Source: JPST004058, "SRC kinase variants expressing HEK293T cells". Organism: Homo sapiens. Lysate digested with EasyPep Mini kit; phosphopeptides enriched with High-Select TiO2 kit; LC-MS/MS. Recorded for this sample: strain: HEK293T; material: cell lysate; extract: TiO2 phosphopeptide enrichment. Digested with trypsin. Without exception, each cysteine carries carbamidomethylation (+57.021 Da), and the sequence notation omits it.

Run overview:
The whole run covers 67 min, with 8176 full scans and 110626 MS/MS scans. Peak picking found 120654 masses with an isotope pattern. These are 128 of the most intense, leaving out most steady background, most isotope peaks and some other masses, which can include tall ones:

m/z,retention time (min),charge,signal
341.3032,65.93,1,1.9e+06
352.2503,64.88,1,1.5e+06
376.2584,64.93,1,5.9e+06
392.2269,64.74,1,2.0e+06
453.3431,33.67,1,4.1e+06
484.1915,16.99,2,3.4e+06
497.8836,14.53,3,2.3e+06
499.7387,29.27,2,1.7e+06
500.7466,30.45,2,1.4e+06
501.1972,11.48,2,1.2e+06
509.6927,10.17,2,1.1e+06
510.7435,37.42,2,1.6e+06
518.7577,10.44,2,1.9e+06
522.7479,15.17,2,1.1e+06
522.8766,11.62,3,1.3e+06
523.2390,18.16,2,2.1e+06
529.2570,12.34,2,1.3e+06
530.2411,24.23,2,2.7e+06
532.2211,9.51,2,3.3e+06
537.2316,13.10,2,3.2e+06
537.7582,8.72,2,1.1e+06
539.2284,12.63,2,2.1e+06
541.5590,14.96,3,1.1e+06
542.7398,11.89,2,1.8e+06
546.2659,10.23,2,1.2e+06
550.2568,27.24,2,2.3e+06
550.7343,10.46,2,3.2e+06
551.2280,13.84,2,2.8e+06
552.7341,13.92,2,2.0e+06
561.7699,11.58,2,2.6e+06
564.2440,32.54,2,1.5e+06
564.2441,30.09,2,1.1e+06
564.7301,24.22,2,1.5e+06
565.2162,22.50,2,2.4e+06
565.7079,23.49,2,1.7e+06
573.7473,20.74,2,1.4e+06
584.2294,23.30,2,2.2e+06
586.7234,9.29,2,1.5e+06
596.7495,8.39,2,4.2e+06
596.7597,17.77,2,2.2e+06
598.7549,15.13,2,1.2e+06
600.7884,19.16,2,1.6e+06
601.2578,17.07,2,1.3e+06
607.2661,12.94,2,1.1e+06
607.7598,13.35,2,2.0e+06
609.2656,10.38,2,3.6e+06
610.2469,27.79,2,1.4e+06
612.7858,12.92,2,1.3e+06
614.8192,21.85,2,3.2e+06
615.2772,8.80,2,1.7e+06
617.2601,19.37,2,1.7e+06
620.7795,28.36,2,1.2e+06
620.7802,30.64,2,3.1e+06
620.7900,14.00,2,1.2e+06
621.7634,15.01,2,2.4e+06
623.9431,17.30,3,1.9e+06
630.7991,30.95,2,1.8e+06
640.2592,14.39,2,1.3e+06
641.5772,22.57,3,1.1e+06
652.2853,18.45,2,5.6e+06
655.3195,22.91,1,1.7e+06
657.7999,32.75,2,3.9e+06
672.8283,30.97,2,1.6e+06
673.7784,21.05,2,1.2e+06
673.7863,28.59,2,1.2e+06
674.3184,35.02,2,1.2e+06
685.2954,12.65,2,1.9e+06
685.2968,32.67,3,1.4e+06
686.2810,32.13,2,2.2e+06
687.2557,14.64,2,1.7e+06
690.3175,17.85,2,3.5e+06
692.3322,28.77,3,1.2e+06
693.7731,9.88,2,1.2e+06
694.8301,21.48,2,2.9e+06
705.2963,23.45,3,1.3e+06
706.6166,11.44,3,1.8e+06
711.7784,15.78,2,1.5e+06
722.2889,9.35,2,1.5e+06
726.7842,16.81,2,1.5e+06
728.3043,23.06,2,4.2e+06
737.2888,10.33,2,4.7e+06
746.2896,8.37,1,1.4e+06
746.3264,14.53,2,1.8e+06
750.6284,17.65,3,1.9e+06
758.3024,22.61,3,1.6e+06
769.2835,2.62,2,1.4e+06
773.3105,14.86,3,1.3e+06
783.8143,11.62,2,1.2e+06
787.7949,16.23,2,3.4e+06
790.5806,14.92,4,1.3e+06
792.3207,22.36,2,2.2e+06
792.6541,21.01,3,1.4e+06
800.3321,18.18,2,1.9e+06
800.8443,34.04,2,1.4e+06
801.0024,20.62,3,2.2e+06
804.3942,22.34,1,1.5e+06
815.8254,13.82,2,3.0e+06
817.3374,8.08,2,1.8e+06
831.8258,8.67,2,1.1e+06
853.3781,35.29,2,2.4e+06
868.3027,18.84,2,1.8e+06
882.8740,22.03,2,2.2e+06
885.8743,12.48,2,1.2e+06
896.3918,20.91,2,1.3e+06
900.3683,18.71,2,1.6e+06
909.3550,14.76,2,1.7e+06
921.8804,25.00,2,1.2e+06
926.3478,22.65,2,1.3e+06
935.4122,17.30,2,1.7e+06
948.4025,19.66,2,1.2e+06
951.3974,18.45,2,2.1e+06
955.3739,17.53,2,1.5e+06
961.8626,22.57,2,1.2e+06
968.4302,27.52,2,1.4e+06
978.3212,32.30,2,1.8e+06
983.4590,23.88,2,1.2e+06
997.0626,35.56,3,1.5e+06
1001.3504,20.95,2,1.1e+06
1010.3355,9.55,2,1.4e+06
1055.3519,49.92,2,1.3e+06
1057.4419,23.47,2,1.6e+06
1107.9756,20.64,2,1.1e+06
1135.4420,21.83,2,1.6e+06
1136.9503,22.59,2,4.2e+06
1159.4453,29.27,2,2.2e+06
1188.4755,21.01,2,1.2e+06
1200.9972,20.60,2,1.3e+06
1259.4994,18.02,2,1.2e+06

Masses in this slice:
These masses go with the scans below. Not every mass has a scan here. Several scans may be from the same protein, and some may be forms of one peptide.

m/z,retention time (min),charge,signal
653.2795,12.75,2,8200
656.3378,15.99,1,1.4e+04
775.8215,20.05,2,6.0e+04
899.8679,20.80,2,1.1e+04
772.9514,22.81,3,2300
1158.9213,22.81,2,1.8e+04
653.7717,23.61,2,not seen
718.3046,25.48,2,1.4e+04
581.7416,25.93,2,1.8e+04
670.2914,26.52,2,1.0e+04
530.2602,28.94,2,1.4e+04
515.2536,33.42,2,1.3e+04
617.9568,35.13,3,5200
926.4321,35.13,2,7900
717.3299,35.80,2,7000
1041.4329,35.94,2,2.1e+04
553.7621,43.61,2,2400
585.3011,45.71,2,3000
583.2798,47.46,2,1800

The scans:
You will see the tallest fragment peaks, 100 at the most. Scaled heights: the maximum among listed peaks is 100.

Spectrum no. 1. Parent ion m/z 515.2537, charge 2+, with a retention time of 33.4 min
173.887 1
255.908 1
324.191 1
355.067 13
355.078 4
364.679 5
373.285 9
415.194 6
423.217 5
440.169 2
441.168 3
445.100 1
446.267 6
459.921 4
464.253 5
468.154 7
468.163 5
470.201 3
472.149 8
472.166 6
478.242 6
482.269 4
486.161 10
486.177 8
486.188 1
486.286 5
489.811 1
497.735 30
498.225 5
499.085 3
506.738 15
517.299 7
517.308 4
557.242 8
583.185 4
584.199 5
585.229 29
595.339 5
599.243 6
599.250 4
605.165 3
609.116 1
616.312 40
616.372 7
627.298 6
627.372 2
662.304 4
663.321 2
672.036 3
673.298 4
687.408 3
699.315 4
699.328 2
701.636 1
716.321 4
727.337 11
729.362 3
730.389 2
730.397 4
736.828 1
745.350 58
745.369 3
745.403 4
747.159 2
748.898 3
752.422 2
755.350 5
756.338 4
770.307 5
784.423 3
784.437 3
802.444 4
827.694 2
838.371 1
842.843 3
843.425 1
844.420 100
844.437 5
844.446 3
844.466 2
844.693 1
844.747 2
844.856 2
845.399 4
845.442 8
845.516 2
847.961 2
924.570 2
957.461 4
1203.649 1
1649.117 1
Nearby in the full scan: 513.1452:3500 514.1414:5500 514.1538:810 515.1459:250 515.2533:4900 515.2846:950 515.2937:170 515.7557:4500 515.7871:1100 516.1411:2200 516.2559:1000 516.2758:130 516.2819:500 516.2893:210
Best hit: GQVEY(+79.97)LLK - confident
Protein: Chromobox protein homolog 5 (CBX5, P45973)
Labelled peaks: 844.420 = y6, 745.350 = y5, 616.312 = y4, 585.229 = int VEY(+79.97)L, 506.738 = parent-NH3^2, 727.337 = y5-H2O, 486.161 = int EY(+79.97)L, 373.285 = y3, 472.149 = int VEY(+79.97), 468.154 = int EY(+79.97)L-H2O, 599.243 = int EY(+79.97)LL, 770.307 = b6, 470.201 = int Y(+79.97)LL

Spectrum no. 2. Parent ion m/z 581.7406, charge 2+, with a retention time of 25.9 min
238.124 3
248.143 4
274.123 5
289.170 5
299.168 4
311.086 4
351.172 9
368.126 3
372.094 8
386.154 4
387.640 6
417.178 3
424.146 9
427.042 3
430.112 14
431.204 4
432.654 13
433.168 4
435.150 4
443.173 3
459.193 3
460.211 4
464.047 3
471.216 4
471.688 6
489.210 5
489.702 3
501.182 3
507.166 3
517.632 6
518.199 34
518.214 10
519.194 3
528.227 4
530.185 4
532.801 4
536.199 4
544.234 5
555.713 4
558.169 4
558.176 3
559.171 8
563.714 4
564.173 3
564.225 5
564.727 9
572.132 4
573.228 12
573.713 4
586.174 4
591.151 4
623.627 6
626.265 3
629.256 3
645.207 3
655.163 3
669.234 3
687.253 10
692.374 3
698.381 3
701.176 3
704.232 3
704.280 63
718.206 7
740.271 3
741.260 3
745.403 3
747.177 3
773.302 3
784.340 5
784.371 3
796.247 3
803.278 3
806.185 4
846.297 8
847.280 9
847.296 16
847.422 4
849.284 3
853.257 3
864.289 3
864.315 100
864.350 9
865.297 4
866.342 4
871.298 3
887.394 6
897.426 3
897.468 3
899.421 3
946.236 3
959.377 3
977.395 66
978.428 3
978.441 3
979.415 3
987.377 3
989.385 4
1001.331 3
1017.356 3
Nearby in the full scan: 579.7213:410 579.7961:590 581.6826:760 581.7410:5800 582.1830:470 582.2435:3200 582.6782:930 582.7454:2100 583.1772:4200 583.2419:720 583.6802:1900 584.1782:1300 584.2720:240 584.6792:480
Best hit: GQICWY(+79.97)QK - probable
Protein: Farnesyl pyrophosphate synthase (FDPS, P14324)
Labelled peaks: 864.315 = y5, 977.395 = y6, 704.280 = y4, 518.199 = y3, 430.112 = int WY(+79.97), 432.654 = y5^2, 573.228 = parent-NH3^2, 687.253 = y4-NH3, 424.146 = y5-NH3^2, 847.280 = y5-NH3, 372.094 = int Y(+79.97)Q, 718.206 = int CWY(+79.97)Q, 489.210 = y6^2, 274.123 = int IC, 299.168 = b3, 431.204 = a4, 459.193 = b4, 871.298 = b6-NH3, 501.182 = y3-NH3, 558.176 = int WY(+79.97)Q

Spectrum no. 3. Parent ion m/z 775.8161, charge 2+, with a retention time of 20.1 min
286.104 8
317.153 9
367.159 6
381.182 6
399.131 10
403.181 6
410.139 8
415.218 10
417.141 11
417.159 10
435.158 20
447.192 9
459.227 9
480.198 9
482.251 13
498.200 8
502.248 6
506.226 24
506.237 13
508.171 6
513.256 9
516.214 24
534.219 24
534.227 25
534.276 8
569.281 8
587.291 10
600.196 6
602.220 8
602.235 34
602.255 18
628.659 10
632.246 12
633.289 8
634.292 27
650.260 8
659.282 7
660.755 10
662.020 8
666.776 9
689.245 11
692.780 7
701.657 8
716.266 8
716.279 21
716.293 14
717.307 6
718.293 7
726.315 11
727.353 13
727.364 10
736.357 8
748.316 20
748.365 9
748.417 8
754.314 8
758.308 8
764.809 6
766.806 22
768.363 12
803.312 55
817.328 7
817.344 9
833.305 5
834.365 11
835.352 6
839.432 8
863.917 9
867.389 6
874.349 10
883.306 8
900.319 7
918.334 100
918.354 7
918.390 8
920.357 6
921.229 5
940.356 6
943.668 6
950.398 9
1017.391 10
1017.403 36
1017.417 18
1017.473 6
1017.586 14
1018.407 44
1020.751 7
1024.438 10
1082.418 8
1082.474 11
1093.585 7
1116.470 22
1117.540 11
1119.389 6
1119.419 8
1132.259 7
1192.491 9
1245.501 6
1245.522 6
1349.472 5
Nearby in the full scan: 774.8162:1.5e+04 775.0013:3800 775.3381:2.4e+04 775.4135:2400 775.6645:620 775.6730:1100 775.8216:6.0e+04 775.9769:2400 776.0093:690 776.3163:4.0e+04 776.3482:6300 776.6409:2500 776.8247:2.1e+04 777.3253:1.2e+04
Best hit: MSSEVVDSNPY(+79.97)SR - confident
Protein: Ubiquitin-like modifier-activating enzyme 5 (UBA5, Q9GZZ9)
Labelled peaks: 918.334 = y7, 803.312 = y6, 1017.403 = y8, 602.235 = y4, 534.219 = b5, 506.226 = a5, 516.214 = b5-H2O, 766.806 = parent-H2O^2, 1116.470 = y9, 716.279 = y5, 435.158 = b4, 748.316 = b7, 417.141 = b4-H2O, 415.218 = int SEVV, 817.344 = b8-H2O, 666.776 = y11^2, 633.289 = b6, 900.319 = y7-H2O, 403.181 = int SSEV, 1245.522 = y10, 835.352 = b8

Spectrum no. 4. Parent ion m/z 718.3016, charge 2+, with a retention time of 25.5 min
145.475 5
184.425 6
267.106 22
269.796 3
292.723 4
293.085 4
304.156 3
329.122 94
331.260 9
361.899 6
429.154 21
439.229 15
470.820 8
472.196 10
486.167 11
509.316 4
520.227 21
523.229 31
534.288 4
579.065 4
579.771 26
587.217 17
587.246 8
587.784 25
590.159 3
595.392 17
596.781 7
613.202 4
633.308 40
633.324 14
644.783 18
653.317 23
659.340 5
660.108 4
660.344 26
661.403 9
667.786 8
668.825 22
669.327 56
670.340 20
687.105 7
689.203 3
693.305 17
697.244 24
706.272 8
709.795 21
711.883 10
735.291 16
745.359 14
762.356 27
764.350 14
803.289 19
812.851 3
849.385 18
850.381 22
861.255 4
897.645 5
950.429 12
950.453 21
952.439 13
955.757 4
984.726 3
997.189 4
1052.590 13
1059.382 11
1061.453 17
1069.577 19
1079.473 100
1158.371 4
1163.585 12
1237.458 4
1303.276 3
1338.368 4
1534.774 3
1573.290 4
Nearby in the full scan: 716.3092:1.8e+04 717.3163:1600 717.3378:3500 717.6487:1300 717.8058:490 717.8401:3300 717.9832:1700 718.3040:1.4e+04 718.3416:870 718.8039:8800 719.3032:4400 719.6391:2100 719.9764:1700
Best hit: Y(+79.97)IETSELCGGAR - confident
Protein: Dynamin-1-like protein (DNM1L, O00429)
Labelled peaks: 1079.473 = y10, 329.122 = a2, 633.308 = y6, 762.356 = y7, 587.784 = y11-H2O^2, 520.227 = y5, 709.795 = parent-NH3^2, 803.289 = b6, 849.385 = y8, 1061.453 = y10-H2O, 587.217 = b4, 950.429 = y9, 486.167 = b3, 596.781 = y11^2

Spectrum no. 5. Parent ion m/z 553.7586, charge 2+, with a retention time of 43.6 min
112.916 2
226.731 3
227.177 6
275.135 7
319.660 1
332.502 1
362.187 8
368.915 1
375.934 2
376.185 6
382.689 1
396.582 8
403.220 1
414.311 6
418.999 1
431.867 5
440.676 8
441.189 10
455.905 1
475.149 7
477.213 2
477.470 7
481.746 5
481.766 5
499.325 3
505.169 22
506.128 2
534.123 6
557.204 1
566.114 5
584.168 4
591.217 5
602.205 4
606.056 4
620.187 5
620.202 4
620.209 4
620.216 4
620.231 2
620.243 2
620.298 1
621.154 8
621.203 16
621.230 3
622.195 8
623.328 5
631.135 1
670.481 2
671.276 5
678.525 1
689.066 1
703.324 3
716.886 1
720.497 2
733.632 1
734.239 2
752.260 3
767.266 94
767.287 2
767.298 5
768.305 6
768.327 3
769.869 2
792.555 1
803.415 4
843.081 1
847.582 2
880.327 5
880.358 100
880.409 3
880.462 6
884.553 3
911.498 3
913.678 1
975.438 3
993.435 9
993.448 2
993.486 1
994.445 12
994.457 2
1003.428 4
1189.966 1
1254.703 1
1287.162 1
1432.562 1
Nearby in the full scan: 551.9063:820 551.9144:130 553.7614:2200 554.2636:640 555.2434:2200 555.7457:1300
Best hit: LLLFDY(+79.97)DK - probable
Protein: Ubiquitin-like modifier-activating enzyme 5 (UBA5, Q9GZZ9)
Labelled peaks: 880.358 = y6, 767.266 = y5, 505.169 = y3, 993.435 = y7, 440.676 = y6^2, 376.185 = int LFD, 227.177 = b2, 620.202 = y4, 975.438 = y7-H2O

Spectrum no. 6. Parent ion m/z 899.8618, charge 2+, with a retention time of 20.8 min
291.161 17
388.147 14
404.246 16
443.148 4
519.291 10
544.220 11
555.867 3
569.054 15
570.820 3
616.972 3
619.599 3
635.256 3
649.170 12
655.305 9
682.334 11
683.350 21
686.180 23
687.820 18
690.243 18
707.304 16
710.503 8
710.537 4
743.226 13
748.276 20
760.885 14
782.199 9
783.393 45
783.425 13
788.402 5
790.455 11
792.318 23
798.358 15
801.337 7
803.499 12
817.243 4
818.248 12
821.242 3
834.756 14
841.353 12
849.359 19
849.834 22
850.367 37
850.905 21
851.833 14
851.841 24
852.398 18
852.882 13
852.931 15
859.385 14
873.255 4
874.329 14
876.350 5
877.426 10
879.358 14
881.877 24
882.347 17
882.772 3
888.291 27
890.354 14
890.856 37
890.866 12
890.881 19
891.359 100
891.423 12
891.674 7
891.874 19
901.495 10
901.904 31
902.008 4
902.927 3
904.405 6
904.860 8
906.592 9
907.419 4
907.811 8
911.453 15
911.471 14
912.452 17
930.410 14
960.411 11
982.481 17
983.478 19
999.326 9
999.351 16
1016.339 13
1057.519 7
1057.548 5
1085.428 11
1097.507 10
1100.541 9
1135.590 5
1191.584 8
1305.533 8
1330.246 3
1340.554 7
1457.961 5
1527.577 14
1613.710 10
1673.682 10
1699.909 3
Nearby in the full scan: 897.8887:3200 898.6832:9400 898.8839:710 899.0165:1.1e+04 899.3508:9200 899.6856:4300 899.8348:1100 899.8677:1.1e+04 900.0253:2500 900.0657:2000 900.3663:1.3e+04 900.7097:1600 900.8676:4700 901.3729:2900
Best hit: QGSDAY(+79.97)DAQTYDVASK - confident
Protein: Midasin (MDN1, Q9NU22)
Labelled peaks: 891.359 = parent-NH3^2, 783.393 = y7, 890.856 = parent-H2O^2, 888.291 = b8, 983.478 = y9 13C, 912.452 = y8 13C, 982.481 = y9, 404.246 = y4, 911.453 = y8, 388.147 = b4, 1016.339 = b9, 682.334 = y6, 1097.507 = y10, 999.326 = b9-NH3, 1340.554 = y11, 817.243 = b7

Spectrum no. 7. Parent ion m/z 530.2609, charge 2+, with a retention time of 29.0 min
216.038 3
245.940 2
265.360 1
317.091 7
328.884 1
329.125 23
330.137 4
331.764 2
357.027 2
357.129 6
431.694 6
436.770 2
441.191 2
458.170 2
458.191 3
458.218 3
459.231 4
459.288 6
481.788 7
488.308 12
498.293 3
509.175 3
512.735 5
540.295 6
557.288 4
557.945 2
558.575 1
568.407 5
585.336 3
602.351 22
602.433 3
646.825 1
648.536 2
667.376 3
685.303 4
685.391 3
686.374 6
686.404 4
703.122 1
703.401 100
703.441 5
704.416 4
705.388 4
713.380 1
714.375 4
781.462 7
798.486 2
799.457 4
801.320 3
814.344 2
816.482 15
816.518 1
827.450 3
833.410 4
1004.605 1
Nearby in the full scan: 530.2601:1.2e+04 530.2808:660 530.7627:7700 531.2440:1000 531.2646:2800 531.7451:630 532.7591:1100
Best hit: Y(+79.97)ITNLEVK - possible; Y(+79.97)LTNLEVK - possible
Protein: Testis-specific Y-encoded-like protein 6 (TSPYL6, Q8N831) (or a close relative)
Labelled peaks (best match): 703.401 = y6, 329.125 = a2, 602.351 = y5, 816.482 = y7, 488.308 = y4, 686.374 = y6-NH3, 685.303 = b5, 799.457 = y7-NH3, 216.038 = a1, 685.391 = y6-H2O, 458.170 = b3, 798.486 = y7-H2O, 814.344 = b6

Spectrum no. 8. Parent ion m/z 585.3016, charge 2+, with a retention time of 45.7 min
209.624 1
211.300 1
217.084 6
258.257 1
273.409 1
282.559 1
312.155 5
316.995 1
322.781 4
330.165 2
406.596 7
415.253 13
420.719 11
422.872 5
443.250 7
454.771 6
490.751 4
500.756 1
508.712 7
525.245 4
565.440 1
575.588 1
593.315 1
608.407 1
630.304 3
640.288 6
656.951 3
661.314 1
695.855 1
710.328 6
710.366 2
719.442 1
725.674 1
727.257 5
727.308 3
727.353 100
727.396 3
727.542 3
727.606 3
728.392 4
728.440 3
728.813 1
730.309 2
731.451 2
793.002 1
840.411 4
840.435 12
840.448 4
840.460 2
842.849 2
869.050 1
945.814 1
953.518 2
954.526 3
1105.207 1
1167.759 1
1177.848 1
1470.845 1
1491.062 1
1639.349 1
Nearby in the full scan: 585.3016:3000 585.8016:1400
Best hit: SELIPY(+79.97)LVR - confident
Protein: Translation initiation factor eIF2B subunit gamma (EIF2B3, Q9NR50)
Labelled peaks: 727.353 = y5, 415.253 = a4, 840.435 = y6, 420.719 = y6^2, 443.250 = b4, 217.084 = b2, 710.328 = y5-NH3, 312.155 = b3-H2O, 630.304 = y4, 330.165 = b3, 953.518 = y7

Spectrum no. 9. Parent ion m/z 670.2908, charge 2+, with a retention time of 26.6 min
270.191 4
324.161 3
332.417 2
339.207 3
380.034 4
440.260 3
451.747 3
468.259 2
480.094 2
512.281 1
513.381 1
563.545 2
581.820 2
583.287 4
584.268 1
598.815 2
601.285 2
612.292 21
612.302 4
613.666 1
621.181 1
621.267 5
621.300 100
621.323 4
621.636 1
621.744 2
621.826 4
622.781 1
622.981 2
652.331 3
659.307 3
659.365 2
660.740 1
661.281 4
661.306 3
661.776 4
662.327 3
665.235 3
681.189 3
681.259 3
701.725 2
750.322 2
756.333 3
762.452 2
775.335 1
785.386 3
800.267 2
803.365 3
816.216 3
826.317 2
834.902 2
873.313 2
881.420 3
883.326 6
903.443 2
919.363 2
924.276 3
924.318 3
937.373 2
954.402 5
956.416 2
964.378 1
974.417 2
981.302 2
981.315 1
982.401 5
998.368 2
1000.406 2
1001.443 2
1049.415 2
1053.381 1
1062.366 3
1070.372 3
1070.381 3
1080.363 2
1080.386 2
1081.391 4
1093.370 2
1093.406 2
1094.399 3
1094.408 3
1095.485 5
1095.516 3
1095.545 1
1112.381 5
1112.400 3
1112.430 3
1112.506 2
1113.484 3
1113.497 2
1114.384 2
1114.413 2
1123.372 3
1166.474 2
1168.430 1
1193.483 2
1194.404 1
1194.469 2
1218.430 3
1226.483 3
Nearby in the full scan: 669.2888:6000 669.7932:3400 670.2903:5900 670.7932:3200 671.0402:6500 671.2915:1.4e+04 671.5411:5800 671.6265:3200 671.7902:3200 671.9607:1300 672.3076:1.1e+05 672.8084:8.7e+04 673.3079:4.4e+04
Best hit: RLS(+79.97)EDY(+79.97)GVLK - confident
Protein: Peroxiredoxin-2 (PRDX2, P32119)
Labelled peaks: 621.300 = parent-H3PO4^2, 883.326 = b7-H3PO4, 982.401 = b8-H3PO4, 1095.485 = b9-H3PO4, 661.776 = parent-NH3^2, 661.281 = parent-H2O^2, 583.287 = b5-H3PO4, 270.191 = b2, 1062.366 = b8-H2O, 1070.381 = y8, 659.307 = y5, 924.276 = b6, 756.333 = y6-H2O, 681.259 = b5, 339.207 = b3-H3PO4, 468.259 = b4-H3PO4, 1080.386 = b8, 826.317 = b6-H3PO4, 1193.483 = b9, 981.315 = b7

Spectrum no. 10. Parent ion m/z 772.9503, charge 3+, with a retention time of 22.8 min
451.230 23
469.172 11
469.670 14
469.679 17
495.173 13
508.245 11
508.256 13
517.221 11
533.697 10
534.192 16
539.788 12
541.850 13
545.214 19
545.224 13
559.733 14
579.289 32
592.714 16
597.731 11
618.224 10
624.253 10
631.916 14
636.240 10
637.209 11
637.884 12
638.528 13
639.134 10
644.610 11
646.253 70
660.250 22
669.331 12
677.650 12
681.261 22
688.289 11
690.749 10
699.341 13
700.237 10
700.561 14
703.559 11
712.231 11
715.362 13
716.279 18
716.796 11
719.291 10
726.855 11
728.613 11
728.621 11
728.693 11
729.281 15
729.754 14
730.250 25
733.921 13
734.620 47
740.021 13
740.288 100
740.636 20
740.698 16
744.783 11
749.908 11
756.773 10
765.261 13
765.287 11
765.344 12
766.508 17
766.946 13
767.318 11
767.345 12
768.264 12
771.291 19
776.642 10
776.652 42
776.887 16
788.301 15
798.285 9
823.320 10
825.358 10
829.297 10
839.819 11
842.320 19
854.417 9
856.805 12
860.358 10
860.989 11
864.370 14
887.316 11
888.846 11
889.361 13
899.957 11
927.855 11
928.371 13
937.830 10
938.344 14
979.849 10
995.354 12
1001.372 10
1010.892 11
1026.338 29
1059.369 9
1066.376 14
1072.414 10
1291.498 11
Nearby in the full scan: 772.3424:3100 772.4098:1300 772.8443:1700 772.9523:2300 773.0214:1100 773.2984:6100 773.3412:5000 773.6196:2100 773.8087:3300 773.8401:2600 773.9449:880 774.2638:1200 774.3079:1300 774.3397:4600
Best hit: AEENTDQAS(+79.97)PQEDY(+79.97)AGFER - confident
Protein: Midasin (MDN1, Q9NU22)
Labelled peaks: 740.288 = parent-H3PO4^3, 646.253 = y10^2, 579.289 = y5, 1026.338 = b9, 730.250 = y11^2 13C, 451.230 = y3, 660.250 = b6, 842.320 = b8-NH3, 771.291 = b7-NH3, 716.279 = y12-H3PO4^2, 788.301 = b7, 729.754 = y11^2, 1066.376 = y8, 545.224 = b5, 765.261 = y12^2, 766.946 = parent-H2O^3, 928.371 = b9-H3PO4, 508.256 = y4, 469.172 = y7^2, 1291.498 = y10, 517.221 = a5, 597.731 = y9^2, 756.773 = y12-NH3^2, 533.697 = y8^2, 829.297 = y13^2

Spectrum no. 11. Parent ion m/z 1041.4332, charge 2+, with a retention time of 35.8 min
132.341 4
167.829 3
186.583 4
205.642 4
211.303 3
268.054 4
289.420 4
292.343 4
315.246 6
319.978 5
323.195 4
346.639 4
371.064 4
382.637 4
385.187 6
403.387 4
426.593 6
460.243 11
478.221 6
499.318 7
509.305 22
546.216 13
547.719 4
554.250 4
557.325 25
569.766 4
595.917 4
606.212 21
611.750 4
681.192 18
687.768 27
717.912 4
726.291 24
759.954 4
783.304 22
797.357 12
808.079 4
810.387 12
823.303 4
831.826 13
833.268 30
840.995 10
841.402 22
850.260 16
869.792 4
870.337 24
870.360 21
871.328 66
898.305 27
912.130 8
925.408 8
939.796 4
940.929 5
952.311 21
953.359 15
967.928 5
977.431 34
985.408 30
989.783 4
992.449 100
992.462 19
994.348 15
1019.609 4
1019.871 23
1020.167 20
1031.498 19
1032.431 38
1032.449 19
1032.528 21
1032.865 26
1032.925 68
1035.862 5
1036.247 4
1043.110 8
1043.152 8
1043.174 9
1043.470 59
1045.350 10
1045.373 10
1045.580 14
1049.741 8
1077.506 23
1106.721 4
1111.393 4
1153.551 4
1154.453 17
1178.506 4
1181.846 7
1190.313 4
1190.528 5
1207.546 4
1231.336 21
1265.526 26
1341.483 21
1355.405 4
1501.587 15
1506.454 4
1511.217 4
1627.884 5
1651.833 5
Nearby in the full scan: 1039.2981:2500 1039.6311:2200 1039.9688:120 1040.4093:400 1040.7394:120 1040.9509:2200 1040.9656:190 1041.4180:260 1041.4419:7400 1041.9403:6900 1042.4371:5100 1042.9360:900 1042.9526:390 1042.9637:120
Best hit: EVIKPY(+79.97)DWTYTTDY(+79.97)K - probable
Protein: TIP41-like protein (TIPRL, O75663)
Labelled peaks: 992.449 = parent-H3PO4^2, 1032.925 = parent-NH3^2, 1032.431 = parent-H2O^2, 870.337 = y6, 606.212 = y4, 953.359 = y7-H2O, 810.387 = b6, 925.408 = b7

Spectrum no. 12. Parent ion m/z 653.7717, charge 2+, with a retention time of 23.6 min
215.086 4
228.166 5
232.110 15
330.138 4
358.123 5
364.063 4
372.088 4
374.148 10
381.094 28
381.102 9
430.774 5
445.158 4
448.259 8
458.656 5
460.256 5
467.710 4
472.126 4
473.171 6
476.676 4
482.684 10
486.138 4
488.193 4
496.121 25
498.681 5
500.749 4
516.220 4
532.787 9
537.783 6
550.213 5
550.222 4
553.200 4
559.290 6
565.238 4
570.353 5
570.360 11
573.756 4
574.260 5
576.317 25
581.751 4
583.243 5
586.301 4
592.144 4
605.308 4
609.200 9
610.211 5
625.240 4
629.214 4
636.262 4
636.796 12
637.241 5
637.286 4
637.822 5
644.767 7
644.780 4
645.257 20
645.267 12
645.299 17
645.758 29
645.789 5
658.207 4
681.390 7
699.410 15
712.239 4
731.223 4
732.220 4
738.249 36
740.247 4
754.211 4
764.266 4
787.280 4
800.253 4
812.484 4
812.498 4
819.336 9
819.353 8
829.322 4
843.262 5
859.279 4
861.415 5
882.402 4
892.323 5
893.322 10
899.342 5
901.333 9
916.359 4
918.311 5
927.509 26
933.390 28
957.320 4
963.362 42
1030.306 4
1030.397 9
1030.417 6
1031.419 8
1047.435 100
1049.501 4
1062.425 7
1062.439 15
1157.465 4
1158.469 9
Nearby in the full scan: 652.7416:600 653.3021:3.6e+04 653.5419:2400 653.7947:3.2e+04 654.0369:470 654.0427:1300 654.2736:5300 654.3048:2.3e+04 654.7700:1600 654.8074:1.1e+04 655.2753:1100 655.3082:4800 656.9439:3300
Best hit: CVNNY(+79.97)QGMLK - confident
Protein: TIP41-like protein (TIPRL, O75663)
Labelled peaks: 1047.435 = y8, 645.758 = parent-NH3^2 13C, 933.390 = y7, 576.317 = y5, 645.257 = parent-NH3^2, 232.110 = a2, 374.148 = b3, 1030.397 = y8-NH3, 448.259 = y4, 819.353 = y6, 644.767 = parent-H2O^2, 559.290 = y5-NH3, 574.260 = y9^2 13C, 565.238 = y9-NH3^2, 859.279 = b6, 488.193 = b4, 916.359 = y7-NH3, 486.138 = int NY(+79.97)Q, 472.126 = int NNY(+79.97), 573.756 = y9^2, 731.223 = b5

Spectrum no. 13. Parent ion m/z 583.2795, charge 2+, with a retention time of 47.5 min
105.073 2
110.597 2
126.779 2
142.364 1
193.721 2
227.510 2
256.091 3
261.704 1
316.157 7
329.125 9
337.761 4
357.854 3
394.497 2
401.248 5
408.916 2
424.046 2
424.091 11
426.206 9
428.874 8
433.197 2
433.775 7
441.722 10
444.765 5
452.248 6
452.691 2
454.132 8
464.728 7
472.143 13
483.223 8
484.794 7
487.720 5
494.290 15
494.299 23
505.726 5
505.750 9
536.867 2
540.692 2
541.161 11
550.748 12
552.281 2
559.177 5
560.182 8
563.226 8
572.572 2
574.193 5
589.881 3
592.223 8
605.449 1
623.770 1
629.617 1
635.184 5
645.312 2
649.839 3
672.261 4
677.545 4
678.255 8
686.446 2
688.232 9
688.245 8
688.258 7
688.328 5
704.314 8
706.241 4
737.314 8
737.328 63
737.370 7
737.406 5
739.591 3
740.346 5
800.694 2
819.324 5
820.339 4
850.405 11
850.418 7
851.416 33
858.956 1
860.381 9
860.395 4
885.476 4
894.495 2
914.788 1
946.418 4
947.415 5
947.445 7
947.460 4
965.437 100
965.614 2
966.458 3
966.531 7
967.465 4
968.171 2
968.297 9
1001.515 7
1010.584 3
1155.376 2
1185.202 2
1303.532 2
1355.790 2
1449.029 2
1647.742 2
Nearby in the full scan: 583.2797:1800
Best hit: SLDIY(+79.97)SFIK - probable
Protein: Translation initiation factor eIF2B subunit gamma (EIF2B3, Q9NR50)
Labelled peaks: 965.437 = y7, 737.328 = y5, 494.299 = y4, 850.405 = y6, 483.223 = y7^2, 559.177 = int DIY(+79.97)S, 947.415 = y7-H2O, 672.261 = b5

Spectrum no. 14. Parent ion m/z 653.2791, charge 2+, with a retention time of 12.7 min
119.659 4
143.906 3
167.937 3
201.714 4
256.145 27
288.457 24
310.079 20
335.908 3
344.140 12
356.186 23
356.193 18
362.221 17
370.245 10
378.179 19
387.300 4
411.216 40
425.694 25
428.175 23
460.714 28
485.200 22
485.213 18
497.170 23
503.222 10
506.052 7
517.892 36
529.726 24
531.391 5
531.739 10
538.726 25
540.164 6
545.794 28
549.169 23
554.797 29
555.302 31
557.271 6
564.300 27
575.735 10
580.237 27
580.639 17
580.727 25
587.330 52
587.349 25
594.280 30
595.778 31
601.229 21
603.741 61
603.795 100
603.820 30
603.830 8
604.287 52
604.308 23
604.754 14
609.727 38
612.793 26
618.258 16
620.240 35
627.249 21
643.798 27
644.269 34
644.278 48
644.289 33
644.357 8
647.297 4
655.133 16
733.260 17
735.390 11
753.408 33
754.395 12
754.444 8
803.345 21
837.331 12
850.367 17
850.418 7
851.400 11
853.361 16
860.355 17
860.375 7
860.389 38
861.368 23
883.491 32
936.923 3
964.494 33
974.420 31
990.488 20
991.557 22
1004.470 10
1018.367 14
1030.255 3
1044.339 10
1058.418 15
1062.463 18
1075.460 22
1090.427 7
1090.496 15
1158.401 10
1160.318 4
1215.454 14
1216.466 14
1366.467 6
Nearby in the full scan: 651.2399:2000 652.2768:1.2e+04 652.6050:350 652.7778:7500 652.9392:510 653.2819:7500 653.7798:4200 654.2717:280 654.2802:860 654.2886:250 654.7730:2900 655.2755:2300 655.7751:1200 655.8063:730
Best hit: TETNGGQVTY(+79.97)R - probable
Protein: Upstream stimulatory factor 2 (USF2, Q15853)
Labelled peaks: 604.287 = parent-H3PO4^2, 644.269 = parent-H2O^2, 974.420 = y8, 529.726 = y9-NH3^2, 428.175 = b4-H2O, 485.200 = b5-H2O, 1075.460 = y9, 601.229 = y4-NH3, 803.345 = y6, 618.258 = y4, 1058.418 = y9-NH3, 860.375 = y7

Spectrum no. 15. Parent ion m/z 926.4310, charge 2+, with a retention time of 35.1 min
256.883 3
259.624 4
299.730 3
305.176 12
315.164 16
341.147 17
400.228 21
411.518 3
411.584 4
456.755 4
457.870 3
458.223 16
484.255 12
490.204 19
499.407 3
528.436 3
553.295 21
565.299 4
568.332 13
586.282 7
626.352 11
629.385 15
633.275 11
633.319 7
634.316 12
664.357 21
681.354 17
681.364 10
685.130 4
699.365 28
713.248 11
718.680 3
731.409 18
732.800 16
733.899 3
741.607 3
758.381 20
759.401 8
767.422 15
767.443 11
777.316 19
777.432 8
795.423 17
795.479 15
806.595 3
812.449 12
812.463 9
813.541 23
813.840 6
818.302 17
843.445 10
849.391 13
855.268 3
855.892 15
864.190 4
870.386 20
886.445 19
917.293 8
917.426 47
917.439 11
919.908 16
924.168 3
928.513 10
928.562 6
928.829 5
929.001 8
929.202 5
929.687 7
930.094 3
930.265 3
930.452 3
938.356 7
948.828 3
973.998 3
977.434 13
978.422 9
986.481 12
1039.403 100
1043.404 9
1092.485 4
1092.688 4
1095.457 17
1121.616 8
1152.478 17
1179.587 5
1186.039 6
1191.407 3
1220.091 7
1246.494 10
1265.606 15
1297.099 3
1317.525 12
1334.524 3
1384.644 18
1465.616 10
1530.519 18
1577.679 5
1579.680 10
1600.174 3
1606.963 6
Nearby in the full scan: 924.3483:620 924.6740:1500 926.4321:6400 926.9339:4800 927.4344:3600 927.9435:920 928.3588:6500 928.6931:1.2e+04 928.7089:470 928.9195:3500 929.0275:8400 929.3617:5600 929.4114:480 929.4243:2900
Best hit: SVTDSIRDEY(+79.97)AFLQK - probable
Protein: Dynamin-1-like protein (DNM1L, O00429)
Labelled peaks: 917.426 = parent-H2O^2, 490.204 = b5, 732.800 = b12^2, 849.391 = y6, 1317.525 = b11, 1246.494 = b10, 978.422 = y7, 759.401 = b7, 1577.679 = b13

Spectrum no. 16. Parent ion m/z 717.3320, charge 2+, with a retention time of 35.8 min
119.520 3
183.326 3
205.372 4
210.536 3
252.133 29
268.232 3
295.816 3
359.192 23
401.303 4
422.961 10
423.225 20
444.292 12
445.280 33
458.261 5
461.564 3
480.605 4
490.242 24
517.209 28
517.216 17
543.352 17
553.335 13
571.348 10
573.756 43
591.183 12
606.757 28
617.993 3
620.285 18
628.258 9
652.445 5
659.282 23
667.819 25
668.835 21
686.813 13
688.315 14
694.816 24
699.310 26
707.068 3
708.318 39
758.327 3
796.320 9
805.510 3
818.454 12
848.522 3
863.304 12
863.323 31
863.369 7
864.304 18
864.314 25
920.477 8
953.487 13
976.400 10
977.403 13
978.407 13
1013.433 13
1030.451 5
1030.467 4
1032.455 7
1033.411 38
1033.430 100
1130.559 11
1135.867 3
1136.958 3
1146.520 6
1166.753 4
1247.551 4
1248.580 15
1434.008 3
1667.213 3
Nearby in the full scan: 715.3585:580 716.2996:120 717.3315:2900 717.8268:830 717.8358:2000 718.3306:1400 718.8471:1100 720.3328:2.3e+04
Best hit: VSTLGLY(+79.97)MEANR - confident
Protein: Translation initiation factor eIF2B subunit gamma (EIF2B3, Q9NR50)
Labelled peaks: 573.756 = y9^2, 708.318 = parent-H2O^2, 1033.411 = y8, 517.209 = y8^2, 659.282 = y11-NH3^2, 359.192 = int STLG, 620.285 = y5, 543.352 = a6, 553.335 = b6-H2O, 977.403 = y7 13C, 978.407 = y7 13C2, 863.304 = y6, 571.348 = b6, 976.400 = y7, 1146.520 = y9, 458.261 = b5, 1247.551 = y10

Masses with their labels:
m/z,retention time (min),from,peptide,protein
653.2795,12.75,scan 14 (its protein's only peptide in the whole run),TETNGGQVTY(+79.97)R,USF2 (rests on one peptide)
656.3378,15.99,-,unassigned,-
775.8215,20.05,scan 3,MSSEVVDSNPY(+79.97)SR,UBA5
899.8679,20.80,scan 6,QGSDAY(+79.97)DAQTYDVASK,MDN1
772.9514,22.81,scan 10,AEENTDQAS(+79.97)PQEDY(+79.97)AGFER,MDN1
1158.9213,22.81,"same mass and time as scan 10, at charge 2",AEENTDQAS(+79.97)PQEDY(+79.97)AGFER,MDN1
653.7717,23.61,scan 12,CVNNY(+79.97)QGMLK,TIPRL
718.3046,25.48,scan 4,Y(+79.97)IETSELCGGAR,DNM1L
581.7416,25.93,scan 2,GQICWY(+79.97)QK,FDPS
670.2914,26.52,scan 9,RLS(+79.97)EDY(+79.97)GVLK,PRDX2
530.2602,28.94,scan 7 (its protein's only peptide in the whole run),Y(+79.97)ITNLEVK (I or L uncertain),TSPYL6 (or a close relative) (rests on one peptide)
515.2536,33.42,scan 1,GQVEY(+79.97)LLK,CBX5
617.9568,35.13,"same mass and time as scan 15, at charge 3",SVTDSIRDEY(+79.97)AFLQK,DNM1L
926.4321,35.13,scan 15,SVTDSIRDEY(+79.97)AFLQK,DNM1L
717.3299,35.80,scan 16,VSTLGLY(+79.97)MEANR,EIF2B3
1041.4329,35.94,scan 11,EVIKPY(+79.97)DWTYTTDY(+79.97)K,TIPRL
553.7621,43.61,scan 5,LLLFDY(+79.97)DK,UBA5
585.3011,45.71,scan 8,SELIPY(+79.97)LVR,EIF2B3
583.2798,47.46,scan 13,SLDIY(+79.97)SFIK,EIF2B3

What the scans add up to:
- Scans 3 and 5: 2 peptides of Ubiquitin-like modifier-activating enzyme 5 (UBA5, Q9GZZ9). These scans cover residues 43-55 and 100-107 of its 404 residues.
- Scans 4 and 15: 2 peptides of Dynamin-1-like protein (DNM1L, O00429). These scans cover residues 257-271 and 354-365 of its 736 residues.
- Scans 6 and 10: 2 peptides of Midasin (MDN1, Q9NU22). These scans cover residues 4530-4548 and 5153-5168 of its 5596 residues.
- Scans 8, 13 and 16: 3 peptides of Translation initiation factor eIF2B subunit gamma (EIF2B3, Q9NR50). These scans cover residues 226-234, 260-268 and 313-324 of its 452 residues.
- Scans 11 and 12: 2 peptides of TIP41-like protein (TIPRL, O75663). These scans cover residues 75-84 and 103-117 of its 272 residues.